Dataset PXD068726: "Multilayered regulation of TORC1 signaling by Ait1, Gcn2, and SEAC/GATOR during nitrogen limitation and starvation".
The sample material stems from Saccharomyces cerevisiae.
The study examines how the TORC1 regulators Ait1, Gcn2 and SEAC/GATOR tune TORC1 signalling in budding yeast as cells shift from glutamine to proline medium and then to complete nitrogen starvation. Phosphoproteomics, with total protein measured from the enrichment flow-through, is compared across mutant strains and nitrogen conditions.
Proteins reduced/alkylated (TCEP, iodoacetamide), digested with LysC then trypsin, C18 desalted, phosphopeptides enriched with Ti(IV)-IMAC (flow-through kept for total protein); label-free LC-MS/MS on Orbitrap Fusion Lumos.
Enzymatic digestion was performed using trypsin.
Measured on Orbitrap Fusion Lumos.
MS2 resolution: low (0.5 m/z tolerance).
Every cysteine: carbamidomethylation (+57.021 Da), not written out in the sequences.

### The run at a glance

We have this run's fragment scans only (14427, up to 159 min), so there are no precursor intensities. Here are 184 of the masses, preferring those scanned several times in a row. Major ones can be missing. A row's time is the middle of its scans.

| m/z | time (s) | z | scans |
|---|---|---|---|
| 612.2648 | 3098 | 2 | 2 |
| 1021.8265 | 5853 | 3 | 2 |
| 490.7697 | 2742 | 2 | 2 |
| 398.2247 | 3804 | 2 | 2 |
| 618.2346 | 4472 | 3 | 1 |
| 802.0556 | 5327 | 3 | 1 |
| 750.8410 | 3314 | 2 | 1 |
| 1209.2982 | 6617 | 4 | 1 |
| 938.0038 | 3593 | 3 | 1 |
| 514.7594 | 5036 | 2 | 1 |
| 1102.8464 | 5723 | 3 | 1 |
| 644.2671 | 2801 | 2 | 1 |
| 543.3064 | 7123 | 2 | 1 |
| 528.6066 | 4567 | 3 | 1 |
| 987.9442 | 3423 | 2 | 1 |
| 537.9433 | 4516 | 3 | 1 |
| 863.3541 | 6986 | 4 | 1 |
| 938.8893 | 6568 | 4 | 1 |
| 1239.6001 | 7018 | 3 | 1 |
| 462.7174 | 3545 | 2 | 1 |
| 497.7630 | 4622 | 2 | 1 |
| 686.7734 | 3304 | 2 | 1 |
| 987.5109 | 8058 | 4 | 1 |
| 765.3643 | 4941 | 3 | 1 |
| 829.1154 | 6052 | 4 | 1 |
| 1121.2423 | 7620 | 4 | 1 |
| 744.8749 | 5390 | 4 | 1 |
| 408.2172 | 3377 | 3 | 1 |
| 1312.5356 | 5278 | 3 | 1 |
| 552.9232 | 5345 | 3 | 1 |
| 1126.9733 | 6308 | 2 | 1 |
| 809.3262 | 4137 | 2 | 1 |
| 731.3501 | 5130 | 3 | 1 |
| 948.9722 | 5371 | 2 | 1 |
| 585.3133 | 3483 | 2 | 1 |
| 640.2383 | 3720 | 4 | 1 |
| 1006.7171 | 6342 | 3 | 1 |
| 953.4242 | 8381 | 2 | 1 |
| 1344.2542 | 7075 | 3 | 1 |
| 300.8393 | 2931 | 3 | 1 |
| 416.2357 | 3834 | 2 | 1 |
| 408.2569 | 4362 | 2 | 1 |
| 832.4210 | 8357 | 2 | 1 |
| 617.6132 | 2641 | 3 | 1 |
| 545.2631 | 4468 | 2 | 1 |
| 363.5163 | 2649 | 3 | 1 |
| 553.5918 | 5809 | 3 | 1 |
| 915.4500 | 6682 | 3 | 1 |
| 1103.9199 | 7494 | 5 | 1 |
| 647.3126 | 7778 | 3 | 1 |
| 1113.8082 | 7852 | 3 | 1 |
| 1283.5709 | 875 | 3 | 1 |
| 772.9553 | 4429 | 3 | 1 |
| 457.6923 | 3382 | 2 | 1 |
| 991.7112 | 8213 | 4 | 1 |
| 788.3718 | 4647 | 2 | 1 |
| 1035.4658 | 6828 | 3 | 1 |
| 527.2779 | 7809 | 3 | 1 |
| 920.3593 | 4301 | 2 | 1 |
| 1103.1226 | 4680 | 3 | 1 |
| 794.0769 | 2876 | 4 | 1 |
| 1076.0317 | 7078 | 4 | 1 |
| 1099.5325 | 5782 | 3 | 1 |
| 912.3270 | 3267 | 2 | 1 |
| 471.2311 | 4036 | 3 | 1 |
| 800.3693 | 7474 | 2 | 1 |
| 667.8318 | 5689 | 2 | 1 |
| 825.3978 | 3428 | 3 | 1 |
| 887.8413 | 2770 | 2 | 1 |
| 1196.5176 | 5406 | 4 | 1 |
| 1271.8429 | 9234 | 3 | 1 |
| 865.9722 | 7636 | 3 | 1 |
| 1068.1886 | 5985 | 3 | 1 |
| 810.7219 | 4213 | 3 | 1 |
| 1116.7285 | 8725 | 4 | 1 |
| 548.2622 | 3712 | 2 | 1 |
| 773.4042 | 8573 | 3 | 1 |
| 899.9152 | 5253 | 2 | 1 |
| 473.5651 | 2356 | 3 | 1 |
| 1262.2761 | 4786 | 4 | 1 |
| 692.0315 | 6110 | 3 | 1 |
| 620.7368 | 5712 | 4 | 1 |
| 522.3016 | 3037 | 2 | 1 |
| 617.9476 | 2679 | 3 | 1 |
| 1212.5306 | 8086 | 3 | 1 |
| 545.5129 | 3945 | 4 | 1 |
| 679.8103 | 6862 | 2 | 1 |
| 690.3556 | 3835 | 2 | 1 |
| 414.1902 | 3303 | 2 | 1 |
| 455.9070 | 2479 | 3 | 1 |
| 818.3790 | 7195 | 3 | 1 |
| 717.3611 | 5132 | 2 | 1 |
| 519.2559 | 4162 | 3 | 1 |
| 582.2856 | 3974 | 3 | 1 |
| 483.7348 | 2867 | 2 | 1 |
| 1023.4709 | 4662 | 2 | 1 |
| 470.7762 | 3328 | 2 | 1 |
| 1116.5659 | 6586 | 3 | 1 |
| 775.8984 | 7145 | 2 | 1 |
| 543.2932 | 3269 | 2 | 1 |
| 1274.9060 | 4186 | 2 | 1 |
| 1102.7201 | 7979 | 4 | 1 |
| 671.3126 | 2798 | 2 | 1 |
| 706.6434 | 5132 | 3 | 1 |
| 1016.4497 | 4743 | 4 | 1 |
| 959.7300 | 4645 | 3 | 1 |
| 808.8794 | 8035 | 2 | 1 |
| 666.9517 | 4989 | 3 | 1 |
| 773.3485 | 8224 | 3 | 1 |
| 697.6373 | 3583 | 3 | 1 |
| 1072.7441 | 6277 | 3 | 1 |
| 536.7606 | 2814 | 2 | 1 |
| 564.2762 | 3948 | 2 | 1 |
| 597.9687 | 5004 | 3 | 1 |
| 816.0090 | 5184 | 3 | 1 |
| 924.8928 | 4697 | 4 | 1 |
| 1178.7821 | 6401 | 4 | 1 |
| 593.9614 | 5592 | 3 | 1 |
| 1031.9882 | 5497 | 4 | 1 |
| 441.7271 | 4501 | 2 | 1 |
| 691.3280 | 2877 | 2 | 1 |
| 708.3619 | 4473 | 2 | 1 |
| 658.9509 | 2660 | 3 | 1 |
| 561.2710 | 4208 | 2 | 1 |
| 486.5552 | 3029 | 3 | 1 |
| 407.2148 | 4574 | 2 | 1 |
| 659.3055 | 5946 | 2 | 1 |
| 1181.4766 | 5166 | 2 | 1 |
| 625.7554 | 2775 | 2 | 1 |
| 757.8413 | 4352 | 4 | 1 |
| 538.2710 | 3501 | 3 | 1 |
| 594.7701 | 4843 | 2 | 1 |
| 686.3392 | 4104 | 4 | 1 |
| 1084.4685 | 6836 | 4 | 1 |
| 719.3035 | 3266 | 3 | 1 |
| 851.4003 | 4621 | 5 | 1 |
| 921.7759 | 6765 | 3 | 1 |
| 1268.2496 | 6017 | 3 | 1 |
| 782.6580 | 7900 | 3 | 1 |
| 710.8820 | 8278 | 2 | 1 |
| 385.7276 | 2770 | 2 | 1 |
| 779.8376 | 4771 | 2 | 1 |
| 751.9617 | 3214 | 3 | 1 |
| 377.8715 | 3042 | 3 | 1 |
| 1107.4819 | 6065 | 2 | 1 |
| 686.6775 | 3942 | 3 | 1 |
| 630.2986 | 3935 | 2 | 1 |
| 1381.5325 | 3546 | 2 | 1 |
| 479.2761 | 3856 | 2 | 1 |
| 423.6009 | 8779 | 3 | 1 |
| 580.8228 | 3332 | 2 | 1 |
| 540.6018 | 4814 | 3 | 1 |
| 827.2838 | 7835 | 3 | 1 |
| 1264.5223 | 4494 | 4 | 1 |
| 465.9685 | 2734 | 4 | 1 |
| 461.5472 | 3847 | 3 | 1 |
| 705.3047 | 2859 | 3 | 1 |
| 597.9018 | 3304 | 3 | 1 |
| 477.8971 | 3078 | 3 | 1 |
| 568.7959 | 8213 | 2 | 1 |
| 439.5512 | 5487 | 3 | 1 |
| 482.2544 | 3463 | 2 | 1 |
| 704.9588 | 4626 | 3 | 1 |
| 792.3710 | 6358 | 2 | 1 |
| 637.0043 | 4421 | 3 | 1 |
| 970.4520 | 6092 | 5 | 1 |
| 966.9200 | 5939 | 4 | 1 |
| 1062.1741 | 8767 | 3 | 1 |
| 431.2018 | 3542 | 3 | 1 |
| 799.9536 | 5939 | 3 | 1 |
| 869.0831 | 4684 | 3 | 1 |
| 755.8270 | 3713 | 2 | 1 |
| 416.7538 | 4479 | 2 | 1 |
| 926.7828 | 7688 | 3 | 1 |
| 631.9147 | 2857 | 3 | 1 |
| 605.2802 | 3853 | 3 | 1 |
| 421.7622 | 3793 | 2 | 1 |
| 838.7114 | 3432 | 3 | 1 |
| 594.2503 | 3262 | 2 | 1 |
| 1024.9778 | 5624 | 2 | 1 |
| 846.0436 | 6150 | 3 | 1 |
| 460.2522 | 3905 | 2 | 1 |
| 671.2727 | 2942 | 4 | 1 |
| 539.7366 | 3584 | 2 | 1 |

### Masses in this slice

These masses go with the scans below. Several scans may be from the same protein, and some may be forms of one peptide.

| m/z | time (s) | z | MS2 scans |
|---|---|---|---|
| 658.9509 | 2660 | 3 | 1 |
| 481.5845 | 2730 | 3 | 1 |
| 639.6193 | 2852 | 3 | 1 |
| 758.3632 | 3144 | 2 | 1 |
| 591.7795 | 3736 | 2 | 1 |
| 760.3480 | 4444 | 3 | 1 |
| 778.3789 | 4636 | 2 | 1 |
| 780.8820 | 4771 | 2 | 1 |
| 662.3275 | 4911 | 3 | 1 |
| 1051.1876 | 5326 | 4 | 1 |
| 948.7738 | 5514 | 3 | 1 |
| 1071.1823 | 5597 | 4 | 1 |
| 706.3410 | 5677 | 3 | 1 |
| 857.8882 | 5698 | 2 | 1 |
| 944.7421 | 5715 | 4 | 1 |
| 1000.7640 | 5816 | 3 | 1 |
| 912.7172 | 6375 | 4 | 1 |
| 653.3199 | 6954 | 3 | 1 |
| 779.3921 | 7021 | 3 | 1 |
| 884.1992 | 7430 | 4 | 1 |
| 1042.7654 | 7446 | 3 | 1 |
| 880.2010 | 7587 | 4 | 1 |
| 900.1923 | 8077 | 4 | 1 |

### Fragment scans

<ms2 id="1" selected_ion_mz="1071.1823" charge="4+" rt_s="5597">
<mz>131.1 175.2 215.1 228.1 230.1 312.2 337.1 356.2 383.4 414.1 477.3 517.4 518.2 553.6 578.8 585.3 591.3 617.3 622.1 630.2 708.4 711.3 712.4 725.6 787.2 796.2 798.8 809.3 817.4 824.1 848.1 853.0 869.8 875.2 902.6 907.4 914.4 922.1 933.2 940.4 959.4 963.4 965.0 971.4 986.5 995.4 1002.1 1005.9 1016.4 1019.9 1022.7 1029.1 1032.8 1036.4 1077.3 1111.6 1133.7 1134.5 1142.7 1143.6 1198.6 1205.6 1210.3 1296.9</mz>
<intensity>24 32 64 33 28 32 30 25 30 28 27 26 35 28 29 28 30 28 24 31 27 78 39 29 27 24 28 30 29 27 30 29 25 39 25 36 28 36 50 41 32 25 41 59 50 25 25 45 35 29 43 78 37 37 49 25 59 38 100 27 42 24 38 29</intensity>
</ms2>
Best match: ELSANDGCLNTDS(ph)DTNININDDDHYS(ph)GDDNDGHLTKR at M+1
Confidence in the match: 30%
Close rivals: ELS(ph)ANDGCLNTDSDTNININDDDHYS(ph)GDDNDGHLTKR at M+1 (prob. 20%); ELSANDGCLNT(ph)DSDTNININDDDHYS(ph)GDDNDGHLTKR at M+1 (prob. 20%); ELSANDGCLNTDSDT(ph)NININDDDHYS(ph)GDDNDGHLTKR at M+1 (prob. 15%)
Positional isomers that this scan does not fully resolve.
Protein: SNF1-activating kinase 1 (SAK1, P38990)
Fragment annotation (top candidate):
175.2 → y1
215.1 → a2
356.2 → y6^2
517.4 → y4
630.2 → b6
711.3 → y6
712.4 → y6+i
848.1 → y14^2
940.4 → y8
1036.4 → y26^3
1077.3 → y18^2
1133.7 → y19^2

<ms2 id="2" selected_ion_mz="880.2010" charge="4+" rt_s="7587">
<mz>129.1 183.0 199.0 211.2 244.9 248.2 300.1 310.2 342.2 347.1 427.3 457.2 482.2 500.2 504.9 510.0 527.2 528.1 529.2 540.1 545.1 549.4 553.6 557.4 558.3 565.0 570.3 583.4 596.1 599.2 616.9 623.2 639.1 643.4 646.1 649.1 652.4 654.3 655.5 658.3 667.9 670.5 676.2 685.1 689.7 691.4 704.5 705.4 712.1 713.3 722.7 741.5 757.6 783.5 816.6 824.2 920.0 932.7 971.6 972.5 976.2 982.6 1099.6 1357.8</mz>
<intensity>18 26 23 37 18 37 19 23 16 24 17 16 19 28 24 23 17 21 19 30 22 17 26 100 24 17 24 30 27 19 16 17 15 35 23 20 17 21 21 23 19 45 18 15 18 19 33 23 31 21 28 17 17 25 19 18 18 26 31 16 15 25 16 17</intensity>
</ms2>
Best match: TSHKMS(ph)PTSSIIGIPEDGELSGNQSTILPIVTK
Confidence in the match: 50%
Close rivals: T(ph)SHKMSPTSSIIGIPEDGELSGNQSTILPIVTK (prob. 10%); TS(ph)HKMSPTSSIIGIPEDGELSGNQSTILPIVTK (prob. 10%); TSHKMSPTS(ph)SIIGIPEDGELSGNQSTILPIVTK (prob. 10%)
Positional isomers that this scan does not fully resolve.
Protein: Protein CASP (COY1, P34237), if the peptide is right
Fragment annotation (top candidate):
129.1 → y1-H2O
248.2 → y2
557.4 → y5
558.3 → y5+i
570.3 → b11-H3PO4^2
654.3 → b6-H3PO4
655.5 → b13-H3PO4^2
670.5 → y6
704.5 → b13^2
712.1 → b14-H3PO4^2
783.5 → y7
971.6 → y9
972.5 → y9+i
1099.6 → y10
1357.8 → y13

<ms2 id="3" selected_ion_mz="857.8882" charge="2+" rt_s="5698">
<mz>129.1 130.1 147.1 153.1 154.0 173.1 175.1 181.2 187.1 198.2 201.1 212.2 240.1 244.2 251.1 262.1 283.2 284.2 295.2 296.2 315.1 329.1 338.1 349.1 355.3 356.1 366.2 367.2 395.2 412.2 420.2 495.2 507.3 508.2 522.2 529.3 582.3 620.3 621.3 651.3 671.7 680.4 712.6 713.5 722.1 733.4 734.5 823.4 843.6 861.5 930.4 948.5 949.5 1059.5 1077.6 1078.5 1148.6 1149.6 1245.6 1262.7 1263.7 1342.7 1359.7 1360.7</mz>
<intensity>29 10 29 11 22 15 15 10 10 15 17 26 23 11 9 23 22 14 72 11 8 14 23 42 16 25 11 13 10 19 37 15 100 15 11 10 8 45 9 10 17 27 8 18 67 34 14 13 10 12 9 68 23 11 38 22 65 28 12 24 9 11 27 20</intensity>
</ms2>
Best match: SST(ph)PNAESQLLSASDK
Confidence in the match: 85%
Close rivals: SS(ph)TPNAESQLLSASDK (prob. 5%); S(ph)STPNAESQLLSASDK (prob. 5%)
Positional isomers that this scan does not fully resolve.
Protein: Protein EAP1 (EAP1, P36041)
Fragment annotation (top candidate):
129.1 → y1-H2O
147.1 → y1 or a2
175.1 → b2
244.2 → y2-H2O
262.1 → y2
338.1 → b3-H2O
349.1 → y3
355.3 → b4-H3PO4
356.1 → b3
420.2 → y4
507.3 → y5
508.2 → y5+i
620.3 → y6
680.4 → y13^2
722.1 → y14-H3PO4^2
733.4 → y7
734.5 → y7+i
861.5 → y8
948.5 → y9
949.5 → y9+i
1077.6 → y10
1148.6 → y11
1149.6 → y11+i
1245.6 → y12-NH3
1262.7 → y12
1263.7 → y12+i
1342.7 → y13-NH3
1359.7 → y13
1360.7 → y13+i

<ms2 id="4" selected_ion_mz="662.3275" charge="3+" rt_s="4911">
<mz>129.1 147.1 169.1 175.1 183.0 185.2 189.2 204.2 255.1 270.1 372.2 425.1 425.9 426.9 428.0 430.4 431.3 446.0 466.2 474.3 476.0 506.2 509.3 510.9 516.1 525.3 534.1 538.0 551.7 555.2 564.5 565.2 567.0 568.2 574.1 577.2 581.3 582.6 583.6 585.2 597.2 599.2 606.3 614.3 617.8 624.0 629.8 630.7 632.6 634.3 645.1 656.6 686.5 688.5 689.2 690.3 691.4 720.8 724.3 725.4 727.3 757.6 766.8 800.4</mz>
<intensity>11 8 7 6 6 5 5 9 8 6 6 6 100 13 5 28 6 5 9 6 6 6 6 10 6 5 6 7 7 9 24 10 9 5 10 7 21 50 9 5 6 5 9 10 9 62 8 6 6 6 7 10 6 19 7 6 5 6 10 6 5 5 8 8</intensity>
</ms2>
Best match: ESASHET(ph)PTDLRPVIPR
Confidence in the match: 80%
Close rivals: ES(ph)ASHETPTDLRPVIPR (prob. 10%); ESAS(ph)HETPTDLRPVIPR (prob. 5%)
Positional isomers that this scan does not fully resolve.
Protein: Protein EAP1 (EAP1, P36041)
Fragment annotation (top candidate):
175.1 → y1
189.2 → a2
255.1 → y2-NH3
270.1 → b3-H2O
425.9 → y7^2
466.2 → y4-H2O
510.9 → b9^2
567.0 → y14^3
581.3 → y5
582.6 → y10^2
624.0 → y11-H3PO4^2
629.8 → precursor-H3PO4^3
656.6 → precursor-H2O^3
688.5 → y12-H3PO4^2
724.3 → b7-H3PO4

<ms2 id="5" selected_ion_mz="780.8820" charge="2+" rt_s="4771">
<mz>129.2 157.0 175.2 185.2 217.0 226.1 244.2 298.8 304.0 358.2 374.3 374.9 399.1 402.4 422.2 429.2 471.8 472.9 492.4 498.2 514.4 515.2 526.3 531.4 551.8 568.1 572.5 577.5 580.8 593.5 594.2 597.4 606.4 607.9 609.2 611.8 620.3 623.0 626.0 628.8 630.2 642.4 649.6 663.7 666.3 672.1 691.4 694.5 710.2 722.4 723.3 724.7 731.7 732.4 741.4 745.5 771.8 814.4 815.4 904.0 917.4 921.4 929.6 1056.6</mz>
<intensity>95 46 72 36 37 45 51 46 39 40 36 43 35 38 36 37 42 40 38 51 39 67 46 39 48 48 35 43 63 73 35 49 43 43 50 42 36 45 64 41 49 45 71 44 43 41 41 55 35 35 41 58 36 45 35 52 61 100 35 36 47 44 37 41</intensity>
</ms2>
Best match: FGTTNKS(ph)TENLLR
Confidence in the match: 80%
Close rivals: none close
Protein: Protein SFI1 (SFI1, Q12369), if the peptide is right
Fragment annotation:
175.2 → y1
515.2 → y4
731.7 → precursor-H3PO4^2
745.5 → y6
771.8 → precursor-H2O^2
917.4 → b8
1056.6 → y9-H3PO4

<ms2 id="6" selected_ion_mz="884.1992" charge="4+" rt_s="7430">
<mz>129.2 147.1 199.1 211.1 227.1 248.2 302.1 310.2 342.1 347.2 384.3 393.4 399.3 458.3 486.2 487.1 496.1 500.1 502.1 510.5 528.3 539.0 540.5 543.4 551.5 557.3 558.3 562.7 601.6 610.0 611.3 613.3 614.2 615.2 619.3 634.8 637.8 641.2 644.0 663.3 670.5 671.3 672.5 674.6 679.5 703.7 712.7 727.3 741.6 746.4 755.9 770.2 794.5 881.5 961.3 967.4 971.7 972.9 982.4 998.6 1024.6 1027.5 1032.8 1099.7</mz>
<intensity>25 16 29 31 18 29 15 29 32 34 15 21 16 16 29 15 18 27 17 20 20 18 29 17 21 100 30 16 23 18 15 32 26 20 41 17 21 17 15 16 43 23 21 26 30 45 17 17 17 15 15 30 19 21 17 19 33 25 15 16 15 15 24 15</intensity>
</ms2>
Best match: TSHKM(ox)S(ph)PTSSIIGIPEDGELSGNQSTILPIVTK
Confidence in the match: 35%
Close rivals: TSHKM(ox)SPTSS(ph)IIGIPEDGELSGNQSTILPIVTK (prob. 20%); TSHKM(ox)SPTS(ph)SIIGIPEDGELSGNQSTILPIVTK (prob. 10%); TS(ph)HKM(ox)SPTSSIIGIPEDGELSGNQSTILPIVTK (prob. 5%)
Positional isomers that this scan does not fully resolve.
Protein: Protein CASP (COY1, P34237), if the peptide is right
Fragment annotation (top candidate):
129.2 → y1-H2O
147.1 → y1
248.2 → y2
347.2 → y3
384.3 → b7-H3PO4^2
557.3 → y5
558.3 → y5+i
613.3 → b18-H3PO4^3
634.8 → b12-H3PO4^2
670.5 → y6
671.3 → y6+i
679.5 → y13^2
971.7 → y9
1032.8 → b19^2
1099.7 → y10

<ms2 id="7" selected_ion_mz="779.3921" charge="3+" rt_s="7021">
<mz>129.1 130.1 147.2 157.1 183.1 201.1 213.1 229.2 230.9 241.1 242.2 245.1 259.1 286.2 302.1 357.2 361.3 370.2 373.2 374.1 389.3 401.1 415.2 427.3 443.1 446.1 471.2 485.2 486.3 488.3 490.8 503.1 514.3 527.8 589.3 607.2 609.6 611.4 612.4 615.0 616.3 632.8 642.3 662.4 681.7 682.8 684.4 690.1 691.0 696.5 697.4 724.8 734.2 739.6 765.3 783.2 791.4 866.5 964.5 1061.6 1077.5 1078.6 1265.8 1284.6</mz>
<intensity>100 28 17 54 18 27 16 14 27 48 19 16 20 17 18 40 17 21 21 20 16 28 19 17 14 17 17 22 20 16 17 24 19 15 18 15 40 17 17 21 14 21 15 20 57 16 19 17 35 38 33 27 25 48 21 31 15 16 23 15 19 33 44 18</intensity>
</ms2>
Best match: GVEEEDISPGFVLTS(ph)PKNPIK
Confidence in the match: 90%
Close rivals: GVEEEDISPGFVLT(ph)SPKNPIK (prob. 5%)
Positional isomers that this scan does not fully resolve.
Protein: Eukaryotic peptide chain release factor GTP-binding subunit (SUP35, P05453)
Fragment annotation (top candidate):
129.1 → a2 or y1-H2O
147.2 → y1
157.1 → b2
286.2 → b3
357.2 → y3
415.2 → b4
471.2 → y4
589.3 → y10^2
662.4 → y11^2
691.0 → y12^2
696.5 → y6
734.2 → y14-H3PO4^2
739.6 → y13^2
765.3 → y7-H3PO4
783.2 → y14^2
866.5 → y8-H3PO4
964.5 → y8
1077.5 → y9

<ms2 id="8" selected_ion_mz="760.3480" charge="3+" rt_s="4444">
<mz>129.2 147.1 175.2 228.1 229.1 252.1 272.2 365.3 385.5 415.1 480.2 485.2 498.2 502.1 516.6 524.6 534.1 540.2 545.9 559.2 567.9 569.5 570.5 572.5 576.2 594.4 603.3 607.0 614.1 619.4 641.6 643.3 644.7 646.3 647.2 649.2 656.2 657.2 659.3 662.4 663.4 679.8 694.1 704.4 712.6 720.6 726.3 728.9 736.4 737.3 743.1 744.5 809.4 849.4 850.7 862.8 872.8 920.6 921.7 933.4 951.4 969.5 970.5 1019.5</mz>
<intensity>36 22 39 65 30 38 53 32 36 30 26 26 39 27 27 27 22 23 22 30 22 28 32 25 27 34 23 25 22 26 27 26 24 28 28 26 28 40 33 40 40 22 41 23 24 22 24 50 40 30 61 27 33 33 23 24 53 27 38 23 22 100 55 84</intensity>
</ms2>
Best match: INNPHEGHDS(ph)EPESSALIPR
Confidence in the match: 99%
Close rivals: none close
Protein: Pre-mRNA-processing ATP-dependent RNA helicase PRP5 (PRP5, A6ZLH6)
Fragment annotation:
175.2 → y1
228.1 → b2
272.2 → y2
385.5 → y3
498.2 → y4
569.5 → y5
576.2 → b5
607.0 → b11-H3PO4^2
704.4 → b12^2
743.1 → y7
920.6 → y17-H3PO4^2 or y16^2
969.5 → y9
970.5 → y9+i

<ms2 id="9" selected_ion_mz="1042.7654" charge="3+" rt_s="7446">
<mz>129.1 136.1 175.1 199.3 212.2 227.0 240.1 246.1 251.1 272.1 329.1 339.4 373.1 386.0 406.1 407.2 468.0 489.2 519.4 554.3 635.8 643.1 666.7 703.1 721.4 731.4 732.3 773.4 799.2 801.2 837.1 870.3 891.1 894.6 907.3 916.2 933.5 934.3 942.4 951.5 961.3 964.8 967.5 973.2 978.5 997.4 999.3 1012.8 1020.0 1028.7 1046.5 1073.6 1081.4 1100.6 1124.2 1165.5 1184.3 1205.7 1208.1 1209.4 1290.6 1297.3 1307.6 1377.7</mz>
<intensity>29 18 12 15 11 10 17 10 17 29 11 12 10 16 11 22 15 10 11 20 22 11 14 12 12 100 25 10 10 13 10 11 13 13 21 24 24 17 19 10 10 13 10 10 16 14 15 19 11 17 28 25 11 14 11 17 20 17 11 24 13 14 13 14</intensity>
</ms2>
Best match: GVDY(ph)QPGGSSGYDADSDTDILSDPEVCAR
Confidence in the match: 80%
Close rivals: none close
Protein: Probable 1,3-beta-glucanosyltransferase GAS3 (GAS3, Q03655), if the peptide is right
Fragment annotation:
129.1 → a2
136.1 → imm Y
175.1 → y1
246.1 → y2
272.1 → b3
406.1 → y3
643.1 → b5
731.4 → y6
732.3 → y6+i
933.5 → y8
934.3 → y8+i
1046.5 → y9
1165.5 → y22^2

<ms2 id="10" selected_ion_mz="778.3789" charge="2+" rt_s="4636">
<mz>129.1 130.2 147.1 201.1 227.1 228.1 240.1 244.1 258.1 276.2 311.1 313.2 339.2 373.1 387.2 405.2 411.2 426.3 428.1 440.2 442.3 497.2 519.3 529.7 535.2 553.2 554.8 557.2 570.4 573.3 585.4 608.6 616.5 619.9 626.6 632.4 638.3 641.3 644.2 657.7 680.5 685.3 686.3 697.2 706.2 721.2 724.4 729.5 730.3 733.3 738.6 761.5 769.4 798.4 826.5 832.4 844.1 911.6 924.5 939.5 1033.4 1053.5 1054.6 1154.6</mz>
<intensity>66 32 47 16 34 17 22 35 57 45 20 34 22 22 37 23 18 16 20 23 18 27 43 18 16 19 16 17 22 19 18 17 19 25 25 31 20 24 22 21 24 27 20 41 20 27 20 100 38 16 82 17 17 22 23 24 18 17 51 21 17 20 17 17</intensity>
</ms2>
Best match: SRS(ph)LTVAELNEEK
Confidence in the match: 85%
Close rivals: SRSLT(ph)VAELNEEK (prob. 10%)
Positional isomers that this scan does not fully resolve.
Protein: SNF1-activating kinase 1 (SAK1, P38990)
Fragment annotation (top candidate):
129.1 → y1-H2O
147.1 → y1
227.1 → b2-NH3
244.1 → b2
258.1 → y2-H2O
276.2 → y2
313.2 → b3-H3PO4
387.2 → y3-H2O
405.2 → y3
411.2 → b3
426.3 → b4-H3PO4
519.3 → y4
573.3 → y10^2
632.4 → y5
724.4 → b6
729.5 → precursor-H3PO4^2
761.5 → y6
769.4 → precursor-H2O^2
826.5 → b8-H3PO4
832.4 → y7
924.5 → b8
939.5 → b9-H3PO4

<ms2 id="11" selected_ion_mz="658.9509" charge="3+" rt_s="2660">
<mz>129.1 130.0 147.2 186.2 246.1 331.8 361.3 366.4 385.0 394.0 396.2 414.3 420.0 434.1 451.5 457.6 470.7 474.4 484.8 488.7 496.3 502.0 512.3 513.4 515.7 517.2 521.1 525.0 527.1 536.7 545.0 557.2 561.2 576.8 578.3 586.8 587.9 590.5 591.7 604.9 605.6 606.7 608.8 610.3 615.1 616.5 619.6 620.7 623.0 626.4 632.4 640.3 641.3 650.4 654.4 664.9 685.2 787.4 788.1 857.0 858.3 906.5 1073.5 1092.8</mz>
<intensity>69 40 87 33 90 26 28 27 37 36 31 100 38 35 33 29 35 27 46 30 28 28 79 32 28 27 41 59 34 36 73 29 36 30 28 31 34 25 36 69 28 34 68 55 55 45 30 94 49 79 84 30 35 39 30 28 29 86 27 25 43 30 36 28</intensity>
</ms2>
Best match: ERTSS(ph)FNNTAHETGSEK
Confidence in the match: 55%
Close rivals: ERTS(ph)SFNNTAHETGSEK (prob. 25%); ERT(ph)SSFNNTAHETGSEK (prob. 15%)
Positional isomers that this scan does not fully resolve.
Protein: Inhibitory regulator protein IRA2 (IRA2, P19158)
Fragment annotation (top candidate):
129.1 → y1-H2O
147.2 → y1
420.0 → y4
474.4 → b4
521.1 → y5
626.4 → precursor-H3PO4^3
641.3 → b5
650.4 → y6
787.4 → y7
788.1 → b6
858.3 → y8
1073.5 → y10

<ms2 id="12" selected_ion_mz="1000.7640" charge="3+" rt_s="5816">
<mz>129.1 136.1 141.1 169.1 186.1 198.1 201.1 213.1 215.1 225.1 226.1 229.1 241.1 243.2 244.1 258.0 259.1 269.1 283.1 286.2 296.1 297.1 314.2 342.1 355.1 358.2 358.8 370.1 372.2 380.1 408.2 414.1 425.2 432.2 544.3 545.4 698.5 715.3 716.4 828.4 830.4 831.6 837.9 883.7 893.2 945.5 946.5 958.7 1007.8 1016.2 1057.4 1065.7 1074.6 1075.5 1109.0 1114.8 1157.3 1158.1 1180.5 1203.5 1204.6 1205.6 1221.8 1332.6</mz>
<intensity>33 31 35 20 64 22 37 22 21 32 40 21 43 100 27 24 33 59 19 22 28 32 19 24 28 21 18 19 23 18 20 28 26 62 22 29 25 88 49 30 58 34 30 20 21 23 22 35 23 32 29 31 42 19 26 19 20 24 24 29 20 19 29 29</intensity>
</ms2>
Best match: ANGAEENSVDLEET(ph)EEEEDDGLIREK
Confidence in the match: 95%
Close rivals: none close
Protein: Ribosome biogenesis protein RLP7 (RLP7, P40693)
Fragment annotation:
129.1 → y1-H2O
169.1 → b2-NH3
186.1 → b2
215.1 → a3
225.1 → b3-H2O
226.1 → b3-NH3
243.2 → b3
286.2 → a4
296.1 → b4-H2O
297.1 → b4-NH3
314.2 → b4
358.2 → y6^2
425.2 → b5-H2O
432.2 → y3
544.3 → a6
545.4 → y4
698.5 → y6-NH3
715.3 → y6
716.4 → y6+i
830.4 → y7
945.5 → y8
958.7 → y16-H3PO4^2
1007.8 → y16^2
1016.2 → y17-H3PO4^2
1057.4 → y9-NH3
1074.6 → y9
1075.5 → y9+i
1109.0 → y19-H3PO4^2
1114.8 → y18^2
1158.1 → y19^2
1203.5 → y10
1204.6 → y10+i
1332.6 → y11

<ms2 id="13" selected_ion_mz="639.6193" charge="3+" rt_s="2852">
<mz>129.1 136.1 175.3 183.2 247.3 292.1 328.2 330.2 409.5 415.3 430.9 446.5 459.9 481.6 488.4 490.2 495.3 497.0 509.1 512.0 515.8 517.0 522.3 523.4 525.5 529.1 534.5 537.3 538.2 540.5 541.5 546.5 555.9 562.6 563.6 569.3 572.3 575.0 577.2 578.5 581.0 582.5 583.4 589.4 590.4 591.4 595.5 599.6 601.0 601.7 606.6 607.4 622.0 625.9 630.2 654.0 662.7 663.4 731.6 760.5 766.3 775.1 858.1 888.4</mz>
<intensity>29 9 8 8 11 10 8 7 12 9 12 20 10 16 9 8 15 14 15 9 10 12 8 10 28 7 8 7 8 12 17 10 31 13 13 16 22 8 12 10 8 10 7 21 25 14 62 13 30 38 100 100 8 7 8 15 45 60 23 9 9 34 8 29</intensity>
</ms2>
Best match: NS(ph)SSHLTSYNSGRPSSR
Confidence in the match: 60%
Close rivals: NSS(ph)SHLTSYNSGRPSSR (prob. 30%); NSSS(ph)HLTSYNSGRPSSR (prob. 5%)
Positional isomers that this scan does not fully resolve.
Protein: SNF1-activating kinase 1 (SAK1, P38990)
Fragment annotation (top candidate):
136.1 → imm Y
330.2 → y6^2
430.9 → y8^2
529.1 → b9^2
537.3 → b10-H3PO4^2
555.9 → y10^2
581.0 → b11-H3PO4^2
601.7 → y16^3
606.6 → y11^2
630.2 → b11^2
662.7 → y12^2
731.6 → y13^2
775.1 → y14^2

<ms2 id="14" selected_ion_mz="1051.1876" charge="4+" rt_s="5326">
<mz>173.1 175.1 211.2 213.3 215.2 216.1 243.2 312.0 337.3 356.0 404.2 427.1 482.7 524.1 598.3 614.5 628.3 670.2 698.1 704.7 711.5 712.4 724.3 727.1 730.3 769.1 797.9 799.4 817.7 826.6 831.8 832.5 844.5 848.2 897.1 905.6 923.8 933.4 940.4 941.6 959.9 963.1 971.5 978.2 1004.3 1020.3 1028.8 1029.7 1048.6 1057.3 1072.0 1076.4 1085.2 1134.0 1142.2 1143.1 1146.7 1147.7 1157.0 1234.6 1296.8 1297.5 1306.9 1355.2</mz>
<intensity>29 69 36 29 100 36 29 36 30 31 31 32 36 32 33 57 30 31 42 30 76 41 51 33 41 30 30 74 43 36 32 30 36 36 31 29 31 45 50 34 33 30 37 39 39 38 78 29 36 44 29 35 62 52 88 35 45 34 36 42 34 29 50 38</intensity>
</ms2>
Best match: ELSANDGCLNTDSDTNININDDDHYS(ph)GDDNDGHLTKR at M+1
Confidence in the match: 35%
Close rivals: ELSANDGCLNTDSDTNININ(deam)DDDHYS(ph)GDDNDGHLTKR (prob. 15%); ELSAN(deam)DGCLNTDSDTNININDDDHYS(ph)GDDNDGHLTKR (prob. 15%); ELSANDGCLNTDSDTNIN(deam)INDDDHYS(ph)GDDNDGHLTKR (prob. 10%)
The extra dalton could be deamidation or an isotope peak.
Protein: SNF1-activating kinase 1 (SAK1, P38990), if the peptide is right
Fragment annotation (top candidate):
175.1 → y1
215.2 → a2
243.2 → b2
404.2 → y3
711.5 → y6
712.4 → y6+i
826.6 → y7
905.6 → y15^2
940.4 → y8
941.6 → y8+i
963.1 → y16^2
1134.0 → y19^2
1355.2 → y23^2

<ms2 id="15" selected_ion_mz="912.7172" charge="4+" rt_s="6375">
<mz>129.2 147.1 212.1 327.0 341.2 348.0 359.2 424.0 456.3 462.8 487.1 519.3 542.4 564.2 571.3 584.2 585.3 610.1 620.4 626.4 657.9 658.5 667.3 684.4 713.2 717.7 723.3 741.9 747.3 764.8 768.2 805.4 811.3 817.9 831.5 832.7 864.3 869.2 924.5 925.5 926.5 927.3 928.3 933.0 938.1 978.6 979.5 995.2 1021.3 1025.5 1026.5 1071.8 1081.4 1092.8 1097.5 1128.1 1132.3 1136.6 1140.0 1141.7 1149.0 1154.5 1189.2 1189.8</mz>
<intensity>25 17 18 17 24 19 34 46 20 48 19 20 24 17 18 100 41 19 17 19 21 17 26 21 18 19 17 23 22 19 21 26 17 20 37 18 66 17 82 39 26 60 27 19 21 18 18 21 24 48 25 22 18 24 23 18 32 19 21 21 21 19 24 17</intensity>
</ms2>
Best match: EGS(ph)PAILTTGKPSSRPQDAPPLIVETPNEPGAPSR at M+1
Confidence in the match: 60%
Close rivals: EGSPAILT(ph)TGKPSSRPQDAPPLIVETPNEPGAPSR at M+1 (prob. 5%); EGSPAILTTGKPSS(ph)RPQDAPPLIVETPNEPGAPSR at M+1 (prob. 5%); EGSPALLTTGKPSS(ph)RPQDAPPLIVETPNEPGAPSR at M+1 (prob. 5%)
Protein: Ubiquitin carboxyl-terminal hydrolase 13 (UBP13, P38187), if the peptide is right
Fragment annotation (top candidate):
341.2 → y3-H2O
359.2 → y3
462.8 → y9^2
519.3 → b11-H3PO4^2
584.2 → y6
585.3 → y6+i
924.5 → y9
925.5 → y9+i
978.6 → b19-H2O^2
1025.5 → y10
1026.5 → y10+i
1132.3 → b22-H2O^2
1136.6 → y11-H2O
1154.5 → y11

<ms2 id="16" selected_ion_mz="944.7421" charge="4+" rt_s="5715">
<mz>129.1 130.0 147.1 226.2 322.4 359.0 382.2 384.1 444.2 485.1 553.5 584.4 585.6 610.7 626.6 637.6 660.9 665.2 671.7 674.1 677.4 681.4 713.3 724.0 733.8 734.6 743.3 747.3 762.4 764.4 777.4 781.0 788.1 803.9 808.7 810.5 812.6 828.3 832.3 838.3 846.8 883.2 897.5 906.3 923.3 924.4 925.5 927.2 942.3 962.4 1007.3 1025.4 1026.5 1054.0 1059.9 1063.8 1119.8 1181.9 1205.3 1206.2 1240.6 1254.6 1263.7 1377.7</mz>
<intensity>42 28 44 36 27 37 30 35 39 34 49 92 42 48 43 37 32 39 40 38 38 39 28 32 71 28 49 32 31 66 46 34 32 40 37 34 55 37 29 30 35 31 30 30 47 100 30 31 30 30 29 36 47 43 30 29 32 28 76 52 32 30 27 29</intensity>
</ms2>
Best match: KEGS(ph)PAILTTGKPSSRPQDAPPLIVETPNEPGAPSR at M+1
Confidence in the match: 80%
Close rivals: none close
Protein: Ubiquitin carboxyl-terminal hydrolase 13 (UBP13, P38187), if the peptide is right
Fragment annotation:
359.0 → y3
382.2 → b7^2
584.4 → y6
713.3 → y7
803.9 → b23^3
832.3 → y24-H2O^3
838.3 → y24^3
906.3 → y9-H2O
924.4 → y9
925.5 → y9+i
1025.4 → y10
1205.3 → b23^2
1263.7 → b12
1377.7 → b27-H3PO4^2

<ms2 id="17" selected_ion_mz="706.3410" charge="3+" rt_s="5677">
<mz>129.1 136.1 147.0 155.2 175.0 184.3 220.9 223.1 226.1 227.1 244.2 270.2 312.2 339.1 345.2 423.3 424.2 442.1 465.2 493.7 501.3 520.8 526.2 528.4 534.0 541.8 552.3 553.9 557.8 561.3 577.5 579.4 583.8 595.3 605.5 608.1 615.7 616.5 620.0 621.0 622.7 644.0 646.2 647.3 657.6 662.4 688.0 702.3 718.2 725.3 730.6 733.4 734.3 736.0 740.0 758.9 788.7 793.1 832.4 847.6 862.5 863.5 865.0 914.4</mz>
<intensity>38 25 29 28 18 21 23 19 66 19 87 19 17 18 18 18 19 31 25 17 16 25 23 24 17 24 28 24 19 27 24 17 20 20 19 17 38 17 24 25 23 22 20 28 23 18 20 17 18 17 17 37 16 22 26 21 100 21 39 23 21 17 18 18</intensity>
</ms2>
Best match: SSS(ph)LSPNMLHHIAGYPTPK
Confidence in the match: 45%
Close rivals: SSSLS(ph)PNMLHHIAGYPTPK (prob. 35%); SS(ph)SLSPNMLHHIAGYPTPK (prob. 10%); S(ph)SSLSPNMLHHIAGYPTPK (prob. 5%)
Positional isomers that this scan does not fully resolve.
Protein: Chromatin modification-related protein EAF3 (EAF3, Q12432)
Fragment annotation (top candidate):
129.1 → y1-H2O
136.1 → imm Y
147.0 → y1 or a2
175.0 → b2
226.1 → y2-H2O
244.2 → y2
345.2 → y3
442.1 → y4
662.4 → y6
733.4 → y7
734.3 → y7+i
740.0 → y13^2
788.7 → y14^2
832.4 → y15^2

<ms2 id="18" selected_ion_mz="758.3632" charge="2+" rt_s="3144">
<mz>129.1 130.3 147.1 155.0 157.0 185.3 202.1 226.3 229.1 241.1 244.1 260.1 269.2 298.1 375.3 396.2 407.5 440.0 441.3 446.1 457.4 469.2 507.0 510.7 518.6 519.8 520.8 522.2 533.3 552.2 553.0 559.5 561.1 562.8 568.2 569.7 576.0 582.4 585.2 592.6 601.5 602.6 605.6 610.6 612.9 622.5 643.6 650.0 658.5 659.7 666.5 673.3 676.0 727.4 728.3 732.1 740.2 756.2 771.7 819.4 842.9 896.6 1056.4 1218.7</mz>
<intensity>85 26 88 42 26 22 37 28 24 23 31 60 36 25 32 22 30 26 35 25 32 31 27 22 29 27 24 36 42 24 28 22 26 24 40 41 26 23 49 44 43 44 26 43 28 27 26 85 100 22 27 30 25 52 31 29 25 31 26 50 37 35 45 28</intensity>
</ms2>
Best match: LSPGNNNSNNEDLK
Confidence in the match: 99%
Close rivals: none close
Protein: Uncharacterized protein YKR078W (YKR078W, P36158)
Fragment annotation:
129.1 → y1-H2O
147.1 → y1
260.1 → y2
298.1 → b3
375.3 → y3
469.2 → b5
658.5 → y12^2
732.1 → y6
819.4 → y7
1218.7 → y11

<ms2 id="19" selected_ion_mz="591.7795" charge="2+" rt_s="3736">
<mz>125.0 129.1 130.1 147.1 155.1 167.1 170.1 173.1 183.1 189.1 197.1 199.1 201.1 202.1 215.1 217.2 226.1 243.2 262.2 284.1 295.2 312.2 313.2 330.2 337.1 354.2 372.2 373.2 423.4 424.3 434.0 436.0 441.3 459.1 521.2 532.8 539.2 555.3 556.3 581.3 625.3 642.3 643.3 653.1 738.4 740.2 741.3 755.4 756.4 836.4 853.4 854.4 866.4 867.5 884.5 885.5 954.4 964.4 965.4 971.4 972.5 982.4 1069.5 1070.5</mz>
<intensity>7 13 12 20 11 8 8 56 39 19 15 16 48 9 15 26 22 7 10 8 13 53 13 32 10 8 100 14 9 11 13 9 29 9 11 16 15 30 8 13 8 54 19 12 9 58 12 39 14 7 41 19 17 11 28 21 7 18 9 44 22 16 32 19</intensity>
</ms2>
Best match: LSELSNS(ph)PQK
Confidence in the match: 99%
Close rivals: none close
Protein: SNF1-activating kinase 1 (SAK1, P38990)
Fragment annotation:
147.1 → y1
173.1 → a2
183.1 → b2-H2O
201.1 → b2
312.2 → b3-H2O
330.2 → b3
354.2 → y3-H2O
372.2 → y3
373.2 → y3+i
441.3 → y4-H3PO4
521.2 → y4-H2O
539.2 → y4
555.3 → y5-H3PO4
556.3 → y5-H3PO4+i
642.3 → y6-H3PO4
643.3 → y6-H3PO4+i
653.1 → y5
740.2 → y6
741.3 → y6+i
755.4 → y7-H3PO4
756.4 → y7-H3PO4+i
836.4 → y7-NH3
853.4 → y7
854.4 → y7+i
884.5 → y8-H3PO4
964.4 → y8-H2O
971.4 → y9-H3PO4
972.5 → y9-H3PO4+i
982.4 → y8
1069.5 → y9
1070.5 → y9+i

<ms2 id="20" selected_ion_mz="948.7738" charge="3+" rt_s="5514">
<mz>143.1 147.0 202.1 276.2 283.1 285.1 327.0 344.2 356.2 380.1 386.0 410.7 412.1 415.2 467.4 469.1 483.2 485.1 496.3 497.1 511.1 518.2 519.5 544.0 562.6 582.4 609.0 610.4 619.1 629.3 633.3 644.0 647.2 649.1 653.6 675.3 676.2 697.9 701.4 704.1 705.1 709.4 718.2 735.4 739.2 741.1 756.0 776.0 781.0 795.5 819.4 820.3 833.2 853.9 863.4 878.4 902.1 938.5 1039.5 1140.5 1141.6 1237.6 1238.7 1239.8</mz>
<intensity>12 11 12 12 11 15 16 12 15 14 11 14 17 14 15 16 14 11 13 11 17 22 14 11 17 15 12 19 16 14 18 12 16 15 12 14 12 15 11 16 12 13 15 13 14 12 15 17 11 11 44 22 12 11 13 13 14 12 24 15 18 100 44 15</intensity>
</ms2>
Best match: LNSAAAAAAAAASPSNST(ph)PTGYTAEQQSR
Confidence in the match: 45%
Close rivals: LNSAAAAAAAAASPSNS(ph)TPTGYTAEQQSR (prob. 20%); LNSAAAAAAAAASPS(ph)NSTPTGYTAEQQSR (prob. 15%); LNSAAAAAAAAAS(ph)PSNSTPTGYTAEQQSR (prob. 10%)
Positional isomers that this scan does not fully resolve.
Protein: Inhibitory regulator protein IRA2 (IRA2, P19158)
Fragment annotation (top candidate):
386.0 → b4
518.2 → y4
629.3 → y5-H2O
647.2 → y5
718.2 → y6
819.4 → y7
820.3 → y7+i
853.9 → y15^2
1039.5 → y9
1140.5 → y10
1237.6 → y11
1238.7 → y11+i

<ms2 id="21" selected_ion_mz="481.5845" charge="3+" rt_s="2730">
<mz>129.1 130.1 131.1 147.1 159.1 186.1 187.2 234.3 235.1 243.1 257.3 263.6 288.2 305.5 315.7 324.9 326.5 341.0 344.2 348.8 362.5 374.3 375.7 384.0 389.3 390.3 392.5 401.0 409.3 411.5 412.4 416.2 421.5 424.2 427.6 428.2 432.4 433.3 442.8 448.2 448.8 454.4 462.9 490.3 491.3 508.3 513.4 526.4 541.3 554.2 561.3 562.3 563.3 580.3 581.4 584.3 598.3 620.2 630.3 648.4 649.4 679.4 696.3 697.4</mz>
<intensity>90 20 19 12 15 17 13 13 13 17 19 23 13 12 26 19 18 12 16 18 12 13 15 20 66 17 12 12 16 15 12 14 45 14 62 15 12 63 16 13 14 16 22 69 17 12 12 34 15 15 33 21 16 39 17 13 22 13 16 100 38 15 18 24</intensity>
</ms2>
Best match: KETS(ph)IGVSATGGKK
Confidence in the match: 60%
Close rivals: KET(ph)SIGVSATGGKK (prob. 35%)
Positional isomers that this scan does not fully resolve.
Protein: DNA-directed RNA polymerase I subunit RPA14 (RPA14, P50106)
Fragment annotation (top candidate):
129.1 → y1-H2O
147.1 → y1
324.9 → y7^2
348.8 → b6^2
374.3 → y8^2
389.3 → y4
390.3 → y4+i
428.2 → b4-H3PO4 or b9-H3PO4^2
490.3 → y5
491.3 → y5+i
508.3 → b4-H2O
526.4 → b4
541.3 → b5-H3PO4
561.3 → y6
598.3 → b6-H3PO4
648.4 → y7
649.4 → y7+i
696.3 → b6
697.4 → b7-H3PO4

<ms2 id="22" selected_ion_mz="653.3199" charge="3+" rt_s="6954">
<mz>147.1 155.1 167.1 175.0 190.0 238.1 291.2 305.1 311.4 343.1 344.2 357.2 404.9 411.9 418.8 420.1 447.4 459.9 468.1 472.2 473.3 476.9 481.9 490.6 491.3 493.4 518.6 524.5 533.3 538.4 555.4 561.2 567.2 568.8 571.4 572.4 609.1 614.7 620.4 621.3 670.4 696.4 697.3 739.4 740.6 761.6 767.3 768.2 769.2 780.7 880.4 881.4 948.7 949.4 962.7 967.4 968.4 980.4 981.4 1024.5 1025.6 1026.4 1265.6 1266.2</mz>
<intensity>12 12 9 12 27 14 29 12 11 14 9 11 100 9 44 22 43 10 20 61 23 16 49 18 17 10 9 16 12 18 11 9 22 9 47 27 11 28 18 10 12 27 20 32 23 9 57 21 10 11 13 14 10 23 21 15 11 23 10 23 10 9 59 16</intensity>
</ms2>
Best match: RSLDVVS(ph)PGSLAEFEGSK
Confidence in the match: 99%
Close rivals: none close
Protein: AP-1-like transcription factor YAP1 (YAP1, P19880)
Fragment annotation:
147.1 → y1
291.2 → y3
357.2 → b3
418.8 → b8-H3PO4^2
447.4 → b9-H3PO4^2
472.2 → b4
473.3 → b4+i
490.6 → b10-H3PO4^2
561.2 → y11^2
567.2 → y5
571.4 → b5
670.4 → b6
696.4 → y6 or b13^2
739.4 → b7-H3PO4
767.3 → y7
768.2 → y7+i
880.4 → y8
967.4 → y9
968.4 → y9+i
980.4 → b10-H3PO4
981.4 → b10-H3PO4+i
1024.5 → y10
1025.6 → y10+i

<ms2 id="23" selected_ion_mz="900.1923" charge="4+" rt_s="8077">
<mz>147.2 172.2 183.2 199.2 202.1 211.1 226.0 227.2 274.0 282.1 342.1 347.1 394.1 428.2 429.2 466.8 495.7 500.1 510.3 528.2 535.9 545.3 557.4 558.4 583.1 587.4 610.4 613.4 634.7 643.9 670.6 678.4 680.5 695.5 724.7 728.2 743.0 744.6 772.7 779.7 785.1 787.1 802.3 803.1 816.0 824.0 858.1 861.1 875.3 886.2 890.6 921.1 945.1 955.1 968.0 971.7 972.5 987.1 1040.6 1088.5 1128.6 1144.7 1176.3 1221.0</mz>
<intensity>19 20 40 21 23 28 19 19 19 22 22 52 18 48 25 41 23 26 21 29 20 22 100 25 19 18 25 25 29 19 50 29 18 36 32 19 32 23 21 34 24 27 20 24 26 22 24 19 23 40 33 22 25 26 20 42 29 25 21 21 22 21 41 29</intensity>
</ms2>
Best match: T(ph)SHKMS(ph)PTSSIIGIPEDGELSGNQSTILPIVTK
Confidence in the match: 20%
Close rivals: TS(ph)HKMS(ph)PTSSIIGIPEDGELSGNQSTILPIVTK (prob. 10%); TSHKMS(ph)PT(ph)SSIIGIPEDGELSGNQSTILPIVTK (prob. 10%); TSHKMS(ph)PTS(ph)SIIGIPEDGELSGNQSTILPIVTK (prob. 10%)
Positional isomers that this scan does not fully resolve.
Protein: Protein CASP (COY1, P34237), if the peptide is right
Fragment annotation (top candidate):
147.2 → y1
347.1 → y3
466.8 → b8-H3PO4^2
510.3 → b9-H3PO4^2
557.4 → y5
558.4 → y5+i
610.4 → b11-H3PO4^2
670.6 → y6
695.5 → b13-H3PO4^2
744.6 → b13^2
886.2 → y17^2
971.7 → y9
972.5 → y9+i

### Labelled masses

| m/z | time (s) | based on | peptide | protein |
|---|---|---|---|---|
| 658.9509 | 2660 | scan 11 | ERTSS(ph)FNNTAHETGSEK (site uncertain) | IRA2 |
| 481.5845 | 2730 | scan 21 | KETS(ph)IGVSATGGKK (site uncertain) | RPA14 |
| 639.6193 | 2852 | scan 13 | NS(ph)SSHLTSYNSGRPSSR (site uncertain) | SAK1 |
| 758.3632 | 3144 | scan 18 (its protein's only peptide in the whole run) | LSPGNNNSNNEDLK | YKR078W (rests on one peptide) |
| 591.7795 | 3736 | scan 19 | LSELSNS(ph)PQK | SAK1 |
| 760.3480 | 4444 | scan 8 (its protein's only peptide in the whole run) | INNPHEGHDS(ph)EPESSALIPR | PRP5 (rests on one peptide) |
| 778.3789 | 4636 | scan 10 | SRS(ph)LTVAELNEEK (site uncertain) | SAK1 |
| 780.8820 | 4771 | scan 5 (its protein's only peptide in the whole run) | FGTTNKS(ph)TENLLR (uncertain) | SFI1, if the peptide is right (rests on one peptide) |
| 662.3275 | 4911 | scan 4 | ESASHET(ph)PTDLRPVIPR (site uncertain) | EAP1 |
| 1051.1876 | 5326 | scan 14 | ELSANDGCLNTDSDTNININDDDHYS(ph)GDDNDGHLTKR at M+1 (only a guess) | SAK1, if the peptide is right |
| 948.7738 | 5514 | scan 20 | LNSAAAAAAAAASPSNST(ph)PTGYTAEQQSR (site uncertain) | IRA2 |
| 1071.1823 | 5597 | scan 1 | ELSANDGCLNTDS(ph)DTNININDDDHYS(ph)GDDNDGHLTKR at M+1 (site uncertain) | SAK1 |
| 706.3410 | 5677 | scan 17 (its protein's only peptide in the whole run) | SSS(ph)LSPNMLHHIAGYPTPK (site uncertain) | EAF3 (rests on one peptide) |
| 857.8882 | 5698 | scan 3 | SST(ph)PNAESQLLSASDK (site uncertain) | EAP1 |
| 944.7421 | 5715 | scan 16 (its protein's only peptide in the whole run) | KEGS(ph)PAILTTGKPSSRPQDAPPLIVETPNEPGAPSR at M+1 (uncertain) | UBP13, if the peptide is right (rests on one peptide) |
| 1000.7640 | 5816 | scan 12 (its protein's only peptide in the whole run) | ANGAEENSVDLEET(ph)EEEEDDGLIREK | RLP7 (rests on one peptide) |
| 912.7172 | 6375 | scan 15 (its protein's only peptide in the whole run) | EGS(ph)PAILTTGKPSSRPQDAPPLIVETPNEPGAPSR at M+1 (uncertain) | UBP13, if the peptide is right (rests on one peptide) |
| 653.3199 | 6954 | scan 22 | RSLDVVS(ph)PGSLAEFEGSK | YAP1 |
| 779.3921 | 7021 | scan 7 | GVEEEDISPGFVLTS(ph)PKNPIK (site uncertain) | SUP35 |
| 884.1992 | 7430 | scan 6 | TSHKM(ox)S(ph)PTSSIIGIPEDGELSGNQSTILPIVTK (only a guess) | COY1, if the peptide is right |
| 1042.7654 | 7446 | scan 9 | GVDY(ph)QPGGSSGYDADSDTDILSDPEVCAR (uncertain) | GAS3, if the peptide is right |
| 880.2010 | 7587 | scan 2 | TSHKMS(ph)PTSSIIGIPEDGELSGNQSTILPIVTK (uncertain) | COY1, if the peptide is right |
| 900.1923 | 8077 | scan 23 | T(ph)SHKMS(ph)PTSSIIGIPEDGELSGNQSTILPIVTK (only a guess) | COY1, if the peptide is right |

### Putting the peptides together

- Scans 1, 10, 13 and 19: 4 peptides of SNF1-activating kinase 1 (SAK1, P38990). These scans cover residues 551-587, 699-715, 960-969 and 1124-1136 of its 1142 residues. Scan 14 may belong here too.
- Scans 3 and 4: 2 peptides of Protein EAP1 (EAP1, P36041). These scans cover residues 262-278 and 389-404 of its 632 residues.
- Scans 11 and 20: 2 peptides of Inhibitory regulator protein IRA2 (IRA2, P19158). These scans cover residues 517-545 and 627-643 of its 3079 residues.